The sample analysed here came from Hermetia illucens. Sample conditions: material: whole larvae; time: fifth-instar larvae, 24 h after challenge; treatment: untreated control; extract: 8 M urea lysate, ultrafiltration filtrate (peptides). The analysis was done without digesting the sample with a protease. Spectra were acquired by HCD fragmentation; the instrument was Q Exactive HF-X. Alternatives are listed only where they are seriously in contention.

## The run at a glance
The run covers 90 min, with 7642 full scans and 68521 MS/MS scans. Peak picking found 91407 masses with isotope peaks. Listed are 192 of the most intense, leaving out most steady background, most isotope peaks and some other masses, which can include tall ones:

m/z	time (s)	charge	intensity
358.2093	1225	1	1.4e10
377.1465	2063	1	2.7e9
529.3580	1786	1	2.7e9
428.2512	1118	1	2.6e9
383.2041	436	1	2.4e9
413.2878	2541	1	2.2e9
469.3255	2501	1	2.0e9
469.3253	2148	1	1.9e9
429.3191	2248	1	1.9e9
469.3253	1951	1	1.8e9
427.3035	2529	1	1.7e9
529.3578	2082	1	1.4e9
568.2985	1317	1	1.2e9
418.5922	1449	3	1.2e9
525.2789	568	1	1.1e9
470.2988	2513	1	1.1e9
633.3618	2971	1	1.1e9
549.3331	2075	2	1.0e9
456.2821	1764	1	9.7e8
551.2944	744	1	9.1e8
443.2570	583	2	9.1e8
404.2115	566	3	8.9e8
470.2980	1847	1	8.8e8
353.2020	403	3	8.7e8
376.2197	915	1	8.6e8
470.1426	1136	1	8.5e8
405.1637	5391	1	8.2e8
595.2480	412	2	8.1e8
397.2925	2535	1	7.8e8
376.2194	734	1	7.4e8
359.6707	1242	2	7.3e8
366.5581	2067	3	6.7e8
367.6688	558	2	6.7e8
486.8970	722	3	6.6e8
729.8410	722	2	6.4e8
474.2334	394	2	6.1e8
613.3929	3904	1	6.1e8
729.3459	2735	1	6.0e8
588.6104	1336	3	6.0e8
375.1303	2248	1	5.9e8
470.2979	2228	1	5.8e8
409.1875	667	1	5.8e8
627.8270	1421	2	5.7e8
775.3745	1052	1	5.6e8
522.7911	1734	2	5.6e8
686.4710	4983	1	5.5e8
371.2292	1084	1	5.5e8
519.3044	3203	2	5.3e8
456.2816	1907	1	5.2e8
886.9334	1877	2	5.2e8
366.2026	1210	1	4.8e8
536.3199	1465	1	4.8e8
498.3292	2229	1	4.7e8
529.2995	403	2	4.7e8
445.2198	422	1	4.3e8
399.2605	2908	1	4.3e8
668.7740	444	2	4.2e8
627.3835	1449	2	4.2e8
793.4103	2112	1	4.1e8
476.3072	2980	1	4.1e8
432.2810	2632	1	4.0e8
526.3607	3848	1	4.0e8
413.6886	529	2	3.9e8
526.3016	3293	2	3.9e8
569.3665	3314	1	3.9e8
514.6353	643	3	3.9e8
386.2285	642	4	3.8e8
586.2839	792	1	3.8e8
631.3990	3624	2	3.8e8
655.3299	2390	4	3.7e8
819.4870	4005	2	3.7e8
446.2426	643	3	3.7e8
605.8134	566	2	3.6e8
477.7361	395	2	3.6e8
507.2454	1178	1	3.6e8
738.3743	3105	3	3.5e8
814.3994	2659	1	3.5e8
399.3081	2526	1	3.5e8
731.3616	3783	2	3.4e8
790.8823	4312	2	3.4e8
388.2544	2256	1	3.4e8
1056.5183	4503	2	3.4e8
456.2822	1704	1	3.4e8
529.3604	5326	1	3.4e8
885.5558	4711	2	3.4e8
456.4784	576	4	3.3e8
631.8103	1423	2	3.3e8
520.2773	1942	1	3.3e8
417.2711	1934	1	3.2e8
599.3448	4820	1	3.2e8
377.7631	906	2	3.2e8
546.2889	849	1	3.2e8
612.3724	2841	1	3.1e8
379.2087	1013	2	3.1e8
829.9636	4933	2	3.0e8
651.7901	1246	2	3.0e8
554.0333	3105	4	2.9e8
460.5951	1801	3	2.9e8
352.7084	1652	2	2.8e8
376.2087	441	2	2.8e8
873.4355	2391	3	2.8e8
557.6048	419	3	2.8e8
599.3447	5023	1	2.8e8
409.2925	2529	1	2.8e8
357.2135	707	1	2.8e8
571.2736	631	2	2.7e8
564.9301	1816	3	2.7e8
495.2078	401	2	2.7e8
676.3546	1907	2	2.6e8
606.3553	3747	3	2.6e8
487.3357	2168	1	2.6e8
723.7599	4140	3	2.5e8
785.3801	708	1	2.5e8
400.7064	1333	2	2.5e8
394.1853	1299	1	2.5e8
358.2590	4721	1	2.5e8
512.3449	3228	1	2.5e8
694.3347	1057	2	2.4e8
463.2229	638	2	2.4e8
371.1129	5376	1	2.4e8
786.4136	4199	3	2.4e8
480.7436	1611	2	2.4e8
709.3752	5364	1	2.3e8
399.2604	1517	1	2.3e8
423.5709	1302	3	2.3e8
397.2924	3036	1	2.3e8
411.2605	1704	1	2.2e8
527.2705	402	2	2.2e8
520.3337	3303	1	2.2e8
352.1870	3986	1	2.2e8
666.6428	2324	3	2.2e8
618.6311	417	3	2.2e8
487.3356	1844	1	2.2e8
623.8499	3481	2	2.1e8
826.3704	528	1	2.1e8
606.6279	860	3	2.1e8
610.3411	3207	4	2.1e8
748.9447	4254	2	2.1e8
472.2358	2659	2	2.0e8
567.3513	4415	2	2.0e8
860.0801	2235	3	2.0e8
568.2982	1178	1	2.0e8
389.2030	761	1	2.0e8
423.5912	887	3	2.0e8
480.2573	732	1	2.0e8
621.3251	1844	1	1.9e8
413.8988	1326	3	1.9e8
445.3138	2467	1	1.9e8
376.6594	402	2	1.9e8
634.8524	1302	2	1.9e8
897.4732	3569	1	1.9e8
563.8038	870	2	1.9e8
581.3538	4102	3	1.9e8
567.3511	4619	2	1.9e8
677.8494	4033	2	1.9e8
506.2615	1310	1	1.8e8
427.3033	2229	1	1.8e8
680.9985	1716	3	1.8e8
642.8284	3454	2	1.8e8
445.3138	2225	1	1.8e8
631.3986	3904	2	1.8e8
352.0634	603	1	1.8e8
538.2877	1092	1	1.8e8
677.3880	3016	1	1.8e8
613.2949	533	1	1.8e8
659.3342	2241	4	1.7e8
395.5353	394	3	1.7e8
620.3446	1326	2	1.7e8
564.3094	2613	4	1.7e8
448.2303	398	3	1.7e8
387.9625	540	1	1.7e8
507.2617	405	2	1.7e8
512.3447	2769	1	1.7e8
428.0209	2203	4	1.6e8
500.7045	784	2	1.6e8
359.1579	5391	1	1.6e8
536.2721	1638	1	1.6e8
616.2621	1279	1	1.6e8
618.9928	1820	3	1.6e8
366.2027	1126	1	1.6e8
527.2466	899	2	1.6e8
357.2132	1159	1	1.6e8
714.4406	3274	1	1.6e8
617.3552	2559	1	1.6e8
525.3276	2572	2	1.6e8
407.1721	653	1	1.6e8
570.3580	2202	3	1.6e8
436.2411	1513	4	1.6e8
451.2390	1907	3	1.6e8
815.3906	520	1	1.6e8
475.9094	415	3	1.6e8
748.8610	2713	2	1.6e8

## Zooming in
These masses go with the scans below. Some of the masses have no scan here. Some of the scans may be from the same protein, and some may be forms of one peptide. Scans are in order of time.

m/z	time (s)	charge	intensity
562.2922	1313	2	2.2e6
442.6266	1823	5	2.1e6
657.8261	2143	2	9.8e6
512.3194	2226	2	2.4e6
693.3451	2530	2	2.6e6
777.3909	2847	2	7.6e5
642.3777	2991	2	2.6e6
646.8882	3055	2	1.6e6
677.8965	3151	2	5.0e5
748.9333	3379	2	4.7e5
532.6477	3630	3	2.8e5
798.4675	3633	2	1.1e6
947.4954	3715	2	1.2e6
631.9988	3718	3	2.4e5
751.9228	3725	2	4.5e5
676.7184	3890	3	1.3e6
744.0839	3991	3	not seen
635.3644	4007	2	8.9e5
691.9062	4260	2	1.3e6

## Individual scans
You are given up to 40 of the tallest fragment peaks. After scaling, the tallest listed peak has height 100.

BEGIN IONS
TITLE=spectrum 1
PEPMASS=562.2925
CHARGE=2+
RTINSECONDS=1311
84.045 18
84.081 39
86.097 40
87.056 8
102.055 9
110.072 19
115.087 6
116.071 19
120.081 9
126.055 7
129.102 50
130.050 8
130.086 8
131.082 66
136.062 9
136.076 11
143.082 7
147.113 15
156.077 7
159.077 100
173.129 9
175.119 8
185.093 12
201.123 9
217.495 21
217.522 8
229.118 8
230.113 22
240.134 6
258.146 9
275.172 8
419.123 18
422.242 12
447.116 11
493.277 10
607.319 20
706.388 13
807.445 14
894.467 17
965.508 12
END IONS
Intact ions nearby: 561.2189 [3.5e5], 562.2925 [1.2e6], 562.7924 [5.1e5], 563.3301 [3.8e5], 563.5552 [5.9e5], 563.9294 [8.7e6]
Peak labels:
147.113	y1
275.172	y2
422.242	y3
493.277	y4
607.319	y5
706.388	y6
894.467	y8
965.508	y9
159.077	b2
230.113	b3
129.102	y1-H2O
130.086	y1-NH3
258.146	y2-NH3
131.082	a2
115.087	int AA-CO
143.082	int AA
173.129	int TV-CO
201.123	int TV
84.045	immonium Q-NH3
84.081	immonium K-NH3
87.056	immonium N
120.081	immonium F
Peptide: SAASTVNAFQK
How sure: secure, 99%
Runners-up: nothing close
Protein: Calphotin-like (HERILL_LOCUS5707, A0A7R8UL47)

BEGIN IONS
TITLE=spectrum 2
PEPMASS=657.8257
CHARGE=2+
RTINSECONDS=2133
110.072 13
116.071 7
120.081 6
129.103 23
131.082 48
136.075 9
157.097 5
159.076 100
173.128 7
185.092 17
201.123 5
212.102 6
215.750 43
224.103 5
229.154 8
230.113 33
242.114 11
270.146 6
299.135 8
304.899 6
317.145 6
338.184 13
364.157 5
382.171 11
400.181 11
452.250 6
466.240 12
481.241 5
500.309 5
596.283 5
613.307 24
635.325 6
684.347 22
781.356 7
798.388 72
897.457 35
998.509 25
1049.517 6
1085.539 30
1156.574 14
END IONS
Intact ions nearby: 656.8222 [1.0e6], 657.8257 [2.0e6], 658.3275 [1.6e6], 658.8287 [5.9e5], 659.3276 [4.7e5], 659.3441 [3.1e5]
Peak labels:
338.184	y2
466.240	y3
613.307	y4
684.347	y5
798.388	y6
897.457	y7
998.509	y8
1085.539	y9
1156.574	y10
159.076	b2
230.113	b3
317.145	b4
596.283	y4-NH3
781.356	y6-NH3
212.102	b3-H2O
299.135	b4-H2O
400.181	b5-H2O
131.082	a2
173.128	int TV-CO
201.123	int TV
120.081	immonium F
136.075	immonium Y
Peptide: SAASTVNAFQRY
How sure: secure, 99%
Runners-up: nothing close
Protein: Calphotin-like (HERILL_LOCUS5707, A0A7R8UL47)

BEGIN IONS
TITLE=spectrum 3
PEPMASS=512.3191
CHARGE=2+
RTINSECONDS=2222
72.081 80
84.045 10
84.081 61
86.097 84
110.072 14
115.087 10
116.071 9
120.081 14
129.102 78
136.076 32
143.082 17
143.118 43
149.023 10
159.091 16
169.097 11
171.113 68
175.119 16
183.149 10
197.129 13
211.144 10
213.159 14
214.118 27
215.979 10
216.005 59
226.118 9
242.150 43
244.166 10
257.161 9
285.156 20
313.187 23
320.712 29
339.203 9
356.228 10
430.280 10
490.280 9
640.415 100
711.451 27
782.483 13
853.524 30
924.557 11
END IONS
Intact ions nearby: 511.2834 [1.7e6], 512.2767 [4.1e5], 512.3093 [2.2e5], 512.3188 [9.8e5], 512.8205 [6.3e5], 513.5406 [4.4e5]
Peak labels:
175.119	y1
430.280	y4
640.415	y6
320.712	y6++
711.451	y7
356.228	y7++
782.483	y8
853.524	y9
924.557	y10
171.113	b2
242.150	b3
313.187	b4
143.118	a2
115.087	int AA-CO
143.082	int AA
169.097	int AP
183.149	int PI-CO
211.144	int PI
214.118	int AAA
285.156	int AAAA
72.081	immonium V
86.097	immonium L/I
Peptide: VAAAAPIIAAR
How sure: secure, 99%
Runners-up: nothing close
Protein: Calphotin-like (HERILL_LOCUS5707, A0A7R8UL47)

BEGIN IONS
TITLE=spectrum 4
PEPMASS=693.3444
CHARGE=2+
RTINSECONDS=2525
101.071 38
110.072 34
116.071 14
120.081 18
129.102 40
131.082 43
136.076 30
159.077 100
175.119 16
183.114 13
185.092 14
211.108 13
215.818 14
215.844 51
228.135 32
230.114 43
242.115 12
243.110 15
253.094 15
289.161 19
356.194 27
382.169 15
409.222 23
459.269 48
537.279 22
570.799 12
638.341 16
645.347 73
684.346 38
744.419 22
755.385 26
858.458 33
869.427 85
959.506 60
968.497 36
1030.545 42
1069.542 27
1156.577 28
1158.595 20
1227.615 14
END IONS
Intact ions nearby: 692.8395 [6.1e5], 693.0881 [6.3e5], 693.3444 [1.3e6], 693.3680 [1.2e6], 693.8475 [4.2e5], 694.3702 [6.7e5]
Relative to scan 2, the neutral mass is about 71.04 Da heavier. Recurring here: scan 2's b2 and b3. Moved by the same mass: scan 2's y2 to 409.222 (y3 here), y3 to 537.279 (y4 here), y4 to 684.346 (y5 here), y5 to 755.385 (y6 here), y6 to 869.427 (y7 here).
Peak labels:
409.222	y3
537.279	y4
684.346	y5
755.385	y6
869.427	y7
968.497	y8
1069.542	y9
1156.577	y10
1227.615	y11
159.077	b2
230.114	b3
131.082	a2
101.071	immonium Q
120.081	immonium F
136.076	immonium Y
Peptide: SAASTVNAFQRYA
How sure: secure, 99%
Runners-up: nothing close
Protein: Calphotin-like (HERILL_LOCUS5707, A0A7R8UL47)

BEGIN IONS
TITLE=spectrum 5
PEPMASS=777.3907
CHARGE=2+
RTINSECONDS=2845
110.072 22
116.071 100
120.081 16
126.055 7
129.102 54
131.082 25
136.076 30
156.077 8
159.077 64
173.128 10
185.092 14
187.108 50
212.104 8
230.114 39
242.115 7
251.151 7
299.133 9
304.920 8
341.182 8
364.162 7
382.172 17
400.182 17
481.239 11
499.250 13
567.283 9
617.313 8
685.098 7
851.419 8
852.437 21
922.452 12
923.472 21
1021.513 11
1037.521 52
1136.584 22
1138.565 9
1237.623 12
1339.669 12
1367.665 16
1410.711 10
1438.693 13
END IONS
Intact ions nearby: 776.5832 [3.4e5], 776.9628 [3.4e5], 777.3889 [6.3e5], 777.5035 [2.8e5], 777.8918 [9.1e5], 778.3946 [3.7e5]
Compared with scan 4, this peptide measures about 168.09 Da heavier. Recurring here: that scan's b2 and b3. Shifted by that mass: scan 4's y5 to 852.437 (y7 here), y6 to 923.472 (y8 here), y7 to 1037.521 (y9 here), y8 to 1136.584 (y10 here), y9 to 1237.623 (y11 here).
Peak labels:
116.071	y1
187.108	y2
852.437	y7
923.472	y8
1037.521	y9
1136.584	y10
1237.623	y11
159.077	b2
230.114	b3
567.283	b11++
1367.665	b13
1438.693	b14
212.104	b3-H2O
299.133	b4-H2O
400.182	b5-H2O
499.250	b6-H2O
131.082	a2
1339.669	a13
1410.711	a14
120.081	immonium F
136.076	immonium Y
Peptide: SAASTVNAFQRYAAP
How sure: secure, 99%
Runners-up: nothing close
Protein: Calphotin-like (HERILL_LOCUS5707, A0A7R8UL47)

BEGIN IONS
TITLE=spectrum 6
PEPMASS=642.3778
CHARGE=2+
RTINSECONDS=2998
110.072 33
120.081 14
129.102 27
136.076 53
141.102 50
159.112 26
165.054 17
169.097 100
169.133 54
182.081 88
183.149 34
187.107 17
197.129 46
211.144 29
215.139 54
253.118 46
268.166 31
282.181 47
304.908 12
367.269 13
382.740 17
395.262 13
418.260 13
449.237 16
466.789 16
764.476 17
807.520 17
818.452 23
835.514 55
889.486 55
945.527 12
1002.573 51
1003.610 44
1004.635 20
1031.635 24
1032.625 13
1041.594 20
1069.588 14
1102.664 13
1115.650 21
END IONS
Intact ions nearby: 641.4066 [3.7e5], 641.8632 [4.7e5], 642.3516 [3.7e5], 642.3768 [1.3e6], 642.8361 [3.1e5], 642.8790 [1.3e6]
Peak labels:
182.081	y1
253.118	y2
449.237	y4
818.452	y8
889.486	y9
1002.573	y10
1115.650	y11
169.097	b2
282.181	b3
395.262	b4
764.476	b8
382.740	b8++
835.514	b9
418.260	b9++
466.789	b10++
1031.635	b11
1102.664	b12
141.102	a2
367.269	a4
807.520	a9
169.133	int PV-CO
183.149	int PI-CO
197.129	int PV
211.144	int PI
268.166	int APV
136.076	immonium Y
Peptide: APIIAARAAPVAY
How sure: secure, 99%
Runners-up: nothing close
Protein: Calphotin-like (HERILL_LOCUS5707, A0A7R8UL47)

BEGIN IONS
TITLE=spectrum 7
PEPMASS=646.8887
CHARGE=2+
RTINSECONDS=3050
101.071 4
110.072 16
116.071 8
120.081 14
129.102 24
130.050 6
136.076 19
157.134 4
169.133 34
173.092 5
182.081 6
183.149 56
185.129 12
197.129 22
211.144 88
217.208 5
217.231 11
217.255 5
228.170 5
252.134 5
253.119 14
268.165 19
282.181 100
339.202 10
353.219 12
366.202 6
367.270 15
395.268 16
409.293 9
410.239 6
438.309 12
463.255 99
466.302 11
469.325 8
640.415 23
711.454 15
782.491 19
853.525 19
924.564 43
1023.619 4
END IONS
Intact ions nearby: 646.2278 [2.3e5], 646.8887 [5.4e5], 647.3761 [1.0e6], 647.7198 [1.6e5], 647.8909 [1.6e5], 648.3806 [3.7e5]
Against scan 3, this peptide measures about 269.14 Da heavier. Recurring here: scan 3's y6, y7, y8, y9 and y10.
Peak labels:
640.415	y6
711.454	y7
782.491	y8
853.525	y9
924.564	y10
173.092	b2
252.134	b3-H2O
Peptide: ATPVAAAAPIIAAR
How sure: secure, 99%
Runners-up: nothing close
Protein: Calphotin-like (HERILL_LOCUS5707, A0A7R8UL47)

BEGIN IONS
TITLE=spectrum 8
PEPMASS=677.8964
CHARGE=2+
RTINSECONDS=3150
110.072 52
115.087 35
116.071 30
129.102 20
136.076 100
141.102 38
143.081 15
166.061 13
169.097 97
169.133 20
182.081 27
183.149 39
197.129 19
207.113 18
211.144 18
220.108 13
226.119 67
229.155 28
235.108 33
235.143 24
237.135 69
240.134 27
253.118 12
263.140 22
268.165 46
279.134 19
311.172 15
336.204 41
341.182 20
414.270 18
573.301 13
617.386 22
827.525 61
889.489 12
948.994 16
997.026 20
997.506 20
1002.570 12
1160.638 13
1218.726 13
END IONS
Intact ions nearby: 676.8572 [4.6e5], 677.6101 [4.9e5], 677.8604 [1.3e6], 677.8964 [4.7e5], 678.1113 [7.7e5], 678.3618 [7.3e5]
Relative to scan 6, the neutral mass is about 71.04 Da heavier. Recurring here: that scan's y1, y2, y9 and y10. Moved by the same mass: scan 6's b2 to 240.134 (b3 here).
Peak labels:
182.081	y1
253.118	y2
889.489	y9
1002.570	y10
143.081	b2
240.134	b3
235.108	y2-H2O
115.087	a2
268.165	int APV
136.076	immonium Y
Peptide: AAPIIAARAAPVAY
How sure: probable, 90%
Runners-up: nothing close
Protein: Calphotin-like (HERILL_LOCUS5707, A0A7R8UL47)

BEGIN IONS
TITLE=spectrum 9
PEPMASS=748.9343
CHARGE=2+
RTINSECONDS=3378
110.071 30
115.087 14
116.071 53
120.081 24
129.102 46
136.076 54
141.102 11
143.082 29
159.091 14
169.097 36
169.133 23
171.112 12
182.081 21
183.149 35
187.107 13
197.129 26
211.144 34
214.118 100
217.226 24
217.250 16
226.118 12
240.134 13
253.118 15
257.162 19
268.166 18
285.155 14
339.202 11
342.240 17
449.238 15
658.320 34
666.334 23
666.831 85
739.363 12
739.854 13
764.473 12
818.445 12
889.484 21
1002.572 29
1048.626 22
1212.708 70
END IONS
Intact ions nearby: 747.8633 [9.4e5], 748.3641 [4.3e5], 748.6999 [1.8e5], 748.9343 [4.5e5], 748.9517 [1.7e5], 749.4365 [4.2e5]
Relative to scan 8, this peptide measures about 142.08 Da heavier. Recurring here: scan 8's b2, y1, y2, y9 and y10.
Peak labels:
182.081	y1
253.118	y2
449.238	y4
818.445	y8
889.484	y9
1002.572	y10
1212.708	y12
143.082	b2
214.118	b3
285.155	b4
1048.626	b12
115.087	a2
257.162	a4
240.134	int AAP
268.166	int APV
339.202	int AAPV
136.076	immonium Y
Peptide: AAAAPIIAARAAPVAY
How sure: secure, 99%
Runners-up: nothing close
Protein: Calphotin-like (HERILL_LOCUS5707, A0A7R8UL47)

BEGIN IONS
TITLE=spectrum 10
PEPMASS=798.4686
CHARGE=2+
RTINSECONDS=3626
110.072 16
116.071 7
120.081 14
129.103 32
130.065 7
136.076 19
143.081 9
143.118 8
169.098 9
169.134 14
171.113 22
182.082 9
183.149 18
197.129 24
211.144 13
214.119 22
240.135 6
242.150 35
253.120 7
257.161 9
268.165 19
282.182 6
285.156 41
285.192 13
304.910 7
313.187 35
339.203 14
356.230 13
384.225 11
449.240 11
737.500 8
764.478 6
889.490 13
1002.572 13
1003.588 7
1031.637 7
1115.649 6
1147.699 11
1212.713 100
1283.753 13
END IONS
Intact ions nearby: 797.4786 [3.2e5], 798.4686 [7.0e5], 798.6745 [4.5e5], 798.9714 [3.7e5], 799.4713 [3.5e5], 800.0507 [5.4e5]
Against scan 9, the neutral mass is about 99.07 Da heavier. The peaks in common include that scan's y1, y2, y4, y9, y10 and y12. Shifted by that mass: that scan's b2 to 242.150 (b3 here), b3 to 313.187 (b4 here), b4 to 384.225 (b5 here), b12 to 1147.699 (b13 here).
Peak labels:
182.082	y1
253.120	y2
449.240	y4
889.490	y9
1002.572	y10
1115.649	y11
1212.713	y12
1283.753	y13
171.113	b2
242.150	b3
313.187	b4
384.225	b5
1147.699	b13
143.118	a2
285.192	a4
356.230	a5
143.081	int AA
169.098	int AP
169.134	int PV-CO
183.149	int PI-CO
197.129	int PV
211.144	int PI
214.119	int AAA
240.135	int AAP
268.165	int APV
282.182	int API
285.156	int AAAA
339.203	int AAPV
136.076	immonium Y
Peptide: VAAAAPIIAARAAPVAY
How sure: secure, 99%
Runners-up: nothing close
Protein: Calphotin-like (HERILL_LOCUS5707, A0A7R8UL47)

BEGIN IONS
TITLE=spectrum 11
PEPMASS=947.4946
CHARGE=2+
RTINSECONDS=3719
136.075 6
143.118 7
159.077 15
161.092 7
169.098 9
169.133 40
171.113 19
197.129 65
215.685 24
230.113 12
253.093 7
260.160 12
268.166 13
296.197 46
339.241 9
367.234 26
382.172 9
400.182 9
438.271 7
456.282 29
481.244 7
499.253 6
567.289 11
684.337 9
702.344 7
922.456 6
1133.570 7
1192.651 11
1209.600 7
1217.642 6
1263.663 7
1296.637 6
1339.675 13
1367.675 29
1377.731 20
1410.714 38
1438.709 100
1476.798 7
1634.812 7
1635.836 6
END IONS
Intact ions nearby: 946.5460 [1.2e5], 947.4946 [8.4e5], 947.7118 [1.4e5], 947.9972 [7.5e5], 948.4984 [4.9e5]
Compared with scan 5, the neutral mass is about 340.21 Da heavier. The peaks in common include that scan's b2, b3, b11++, b13 and b14. Shifted by that mass: that scan's y1 to 456.282 (y5 here), y7 to 1192.651 (y11 here), y9 to 1377.731 (y13 here), y10 to 1476.798 (y14 here).
Peak labels:
161.092	y2
260.160	y3
456.282	y5
1192.651	y11
1377.731	y13
1476.798	y14
159.077	b2
230.113	b3
702.344	b8
1133.570	b11
567.289	b11++
1296.637	b12
1367.675	b13
684.337	b13++
1438.709	b14
1634.812	b16
400.182	b5-H2O
499.253	b6-H2O
1339.675	a13
1410.714	a14
143.118	int VA-CO
169.098	int AP
169.133	int PV-CO
171.113	int VA
197.129	int PV
268.166	int APV
296.197	int PVV
367.234	int APVV
136.075	immonium Y
Peptide: SAASTVNAFQRYAAPVVAA
How sure: secure, 99%
Runners-up: nothing close
Protein: Calphotin-like (HERILL_LOCUS5707, A0A7R8UL47)

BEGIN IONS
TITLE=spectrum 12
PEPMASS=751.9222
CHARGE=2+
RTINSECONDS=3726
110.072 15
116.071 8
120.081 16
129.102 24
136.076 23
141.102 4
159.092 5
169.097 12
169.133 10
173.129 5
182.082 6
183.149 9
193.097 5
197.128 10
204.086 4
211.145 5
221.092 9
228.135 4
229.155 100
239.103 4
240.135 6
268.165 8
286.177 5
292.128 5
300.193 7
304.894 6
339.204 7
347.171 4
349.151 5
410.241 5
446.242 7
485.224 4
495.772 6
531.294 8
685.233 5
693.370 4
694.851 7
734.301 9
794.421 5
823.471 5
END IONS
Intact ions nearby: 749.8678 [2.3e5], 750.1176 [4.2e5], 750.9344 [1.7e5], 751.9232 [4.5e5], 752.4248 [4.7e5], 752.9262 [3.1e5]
Peak labels:
229.155	y2
300.193	y3
347.171	b3
693.370	b6
794.421	b7
446.242	b8++
495.772	b9++
531.294	b10++
211.145	y2-H2O
240.135	int AAP
268.165	int PVA
339.204	int PVAA
410.241	int PVAAA
120.081	immonium F
Peptide: AFQKFATPVAAAAPI
How sure: secure, 99%
Runners-up: nothing close
Protein: Calphotin-like (HERILL_LOCUS5707, A0A7R8UL47)

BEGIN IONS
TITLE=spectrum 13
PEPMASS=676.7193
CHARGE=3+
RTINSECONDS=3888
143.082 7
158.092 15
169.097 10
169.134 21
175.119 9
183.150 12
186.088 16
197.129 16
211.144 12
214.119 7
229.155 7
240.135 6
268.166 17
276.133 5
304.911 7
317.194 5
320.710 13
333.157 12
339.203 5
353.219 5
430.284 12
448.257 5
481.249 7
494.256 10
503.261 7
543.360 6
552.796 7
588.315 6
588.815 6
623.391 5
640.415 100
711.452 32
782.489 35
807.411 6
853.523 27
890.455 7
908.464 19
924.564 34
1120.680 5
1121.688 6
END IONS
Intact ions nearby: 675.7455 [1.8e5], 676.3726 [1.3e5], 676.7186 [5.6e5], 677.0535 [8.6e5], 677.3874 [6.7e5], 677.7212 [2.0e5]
Against scan 7, this peptide measures about 735.37 Da heavier. Shared peaks include scan 7's y6, y7, y8, y9 and y10. Shifted by that mass: that scan's b2 to 908.464 (b8 here).
Peak labels:
175.119	y1
317.194	y3
543.360	y5
640.415	y6
320.710	y6++
711.452	y7
782.489	y8
853.523	y9
924.564	y10
1120.680	y12
186.088	b2
333.157	b3
807.411	b7
908.464	b8
503.261	b9++
552.796	b10++
588.315	b11++
623.391	y6-NH3
890.455	b8-H2O
494.256	b9-H2O++
158.092	a2
143.082	int AA
169.097	int AP
169.134	int PV-CO
183.150	int PI-CO
197.129	int PV
211.144	int PI
214.119	int AAA
240.135	int AAP
268.166	int PVA
276.133	int FQ
339.203	int PVAA
353.219	int AAPI
448.257	int KFAT
588.815	b11++ isotope
1121.688	y12 isotope
Peptide: NAFQKFATPVAAAAPIIAAR
How sure: secure, 99%
Runners-up: nothing close
Protein: Calphotin-like (HERILL_LOCUS5707, A0A7R8UL47)

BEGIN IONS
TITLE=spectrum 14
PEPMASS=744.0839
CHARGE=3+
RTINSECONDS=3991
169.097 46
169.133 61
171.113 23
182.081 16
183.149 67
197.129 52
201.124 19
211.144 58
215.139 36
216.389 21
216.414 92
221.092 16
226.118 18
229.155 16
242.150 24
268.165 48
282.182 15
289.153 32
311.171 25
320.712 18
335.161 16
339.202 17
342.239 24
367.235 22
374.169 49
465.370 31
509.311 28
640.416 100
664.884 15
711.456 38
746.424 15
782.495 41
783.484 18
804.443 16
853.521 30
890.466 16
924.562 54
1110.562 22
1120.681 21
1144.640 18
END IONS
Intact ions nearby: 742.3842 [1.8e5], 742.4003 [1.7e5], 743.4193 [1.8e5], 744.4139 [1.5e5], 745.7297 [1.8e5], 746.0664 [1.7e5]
Against scan 13, the neutral mass is about 202.09 Da heavier. Recurring here: scan 13's y6, y6++, y7, y8, y9, y10 and y12. Shifted by that mass: that scan's b8 to 1110.562 (b10 here).
Peak labels:
640.416	y6
320.712	y6++
711.456	y7
782.495	y8
853.521	y9
924.562	y10
1120.681	y12
1110.562	b10
289.153	a3
242.150	int VAA
268.165	int PVA
282.182	int API
311.171	int AAAP
339.202	int PVAA
Peptide: TTNAFQKFATPVAAAAPIIAAR
How sure: probable, 90%
Runners-up: nothing close
Protein: Calphotin-like (HERILL_LOCUS5707, A0A7R8UL47)

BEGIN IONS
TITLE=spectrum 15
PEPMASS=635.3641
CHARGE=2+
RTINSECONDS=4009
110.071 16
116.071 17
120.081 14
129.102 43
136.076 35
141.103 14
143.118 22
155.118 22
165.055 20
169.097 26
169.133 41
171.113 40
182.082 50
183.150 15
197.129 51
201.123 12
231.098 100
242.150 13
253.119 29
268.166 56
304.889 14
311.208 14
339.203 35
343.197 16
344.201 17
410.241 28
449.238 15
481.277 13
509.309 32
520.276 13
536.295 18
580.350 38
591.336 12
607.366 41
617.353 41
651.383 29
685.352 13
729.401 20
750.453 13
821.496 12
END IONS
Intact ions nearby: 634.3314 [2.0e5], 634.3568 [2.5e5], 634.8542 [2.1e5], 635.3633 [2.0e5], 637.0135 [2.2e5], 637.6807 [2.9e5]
Peak labels:
182.082	y1
253.119	y2
449.238	y4
520.276	y5
171.113	b2
242.150	b3
339.203	b4
410.241	b5
509.309	b6
580.350	b7
651.383	b8
750.453	b9
821.496	b10
143.118	a2
311.208	a4
268.166	int PAV
136.076	immonium Y
Peptide: VAAPAVAAVAPVAY
How sure: secure, 99%
Runners-up: nothing close
Protein: Calphotin-like (HERILL_LOCUS5707, A0A7R8UL47)

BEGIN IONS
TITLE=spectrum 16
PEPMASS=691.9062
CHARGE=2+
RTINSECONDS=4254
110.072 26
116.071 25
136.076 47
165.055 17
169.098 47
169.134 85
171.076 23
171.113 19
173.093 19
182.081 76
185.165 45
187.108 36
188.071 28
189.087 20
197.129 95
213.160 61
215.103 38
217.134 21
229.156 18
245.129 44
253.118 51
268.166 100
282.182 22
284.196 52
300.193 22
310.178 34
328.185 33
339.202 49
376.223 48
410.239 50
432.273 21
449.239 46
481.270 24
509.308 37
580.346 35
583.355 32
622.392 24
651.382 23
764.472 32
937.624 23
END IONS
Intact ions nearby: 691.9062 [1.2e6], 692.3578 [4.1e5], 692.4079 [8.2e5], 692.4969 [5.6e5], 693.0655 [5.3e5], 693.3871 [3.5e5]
Compared with scan 15, this peptide measures about 113.08 Da heavier. The peaks in common include that scan's y1, y2 and y4. Moved by the same mass: that scan's b2 to 284.196 (b3 here), b6 to 622.392 (b7 here), b8 to 764.472 (b9 here).
Peak labels:
182.081	y1
253.118	y2
449.239	y4
213.160	b2
284.196	b3
622.392	b7
764.472	b9
185.165	a2
268.166	int PAV
339.202	int VAAP
410.239	int PAVAA
509.308	int PAVAAV
136.076	immonium Y
Peptide: LVAAPAVAAVAPVAY
How sure: secure, 99%
Runners-up: nothing close
Protein: Calphotin-like (HERILL_LOCUS5707, A0A7R8UL47)

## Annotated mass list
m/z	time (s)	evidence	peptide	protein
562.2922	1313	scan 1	SAASTVNAFQK	Calphotin-like (A0A7R8UL47)
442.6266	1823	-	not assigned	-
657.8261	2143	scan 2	SAASTVNAFQRY	Calphotin-like (A0A7R8UL47)
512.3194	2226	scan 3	VAAAAPIIAAR	Calphotin-like (A0A7R8UL47)
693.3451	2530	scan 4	SAASTVNAFQRYA	Calphotin-like (A0A7R8UL47)
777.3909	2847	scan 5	SAASTVNAFQRYAAP	Calphotin-like (A0A7R8UL47)
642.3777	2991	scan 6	APIIAARAAPVAY	Calphotin-like (A0A7R8UL47)
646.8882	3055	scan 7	ATPVAAAAPIIAAR	Calphotin-like (A0A7R8UL47)
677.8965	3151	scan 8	AAPIIAARAAPVAY	Calphotin-like (A0A7R8UL47)
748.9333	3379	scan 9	AAAAPIIAARAAPVAY	Calphotin-like (A0A7R8UL47)
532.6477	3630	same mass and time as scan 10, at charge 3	VAAAAPIIAARAAPVAY	Calphotin-like (A0A7R8UL47)
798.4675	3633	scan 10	VAAAAPIIAARAAPVAY	Calphotin-like (A0A7R8UL47)
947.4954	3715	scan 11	SAASTVNAFQRYAAPVVAA	Calphotin-like (A0A7R8UL47)
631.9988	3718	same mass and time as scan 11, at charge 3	SAASTVNAFQRYAAPVVAA	Calphotin-like (A0A7R8UL47)
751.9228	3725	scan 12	AFQKFATPVAAAAPI	Calphotin-like (A0A7R8UL47)
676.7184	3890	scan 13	NAFQKFATPVAAAAPIIAAR	Calphotin-like (A0A7R8UL47)
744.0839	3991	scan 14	TTNAFQKFATPVAAAAPIIAAR	Calphotin-like (A0A7R8UL47)
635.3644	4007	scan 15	VAAPAVAAVAPVAY	Calphotin-like (A0A7R8UL47)
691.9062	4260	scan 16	LVAAPAVAAVAPVAY	Calphotin-like (A0A7R8UL47)

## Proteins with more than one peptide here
- Scans 1, 2, 3, 4, 5, 6, 7, 8, 9, 10, 11, 12, 13, 14, 15 and 16: 16 peptides of Calphotin-like (HERILL_LOCUS5707, A0A7R8UL47). These scans cover residues 25-39, 44-82 and 100-118 of its 387 residues.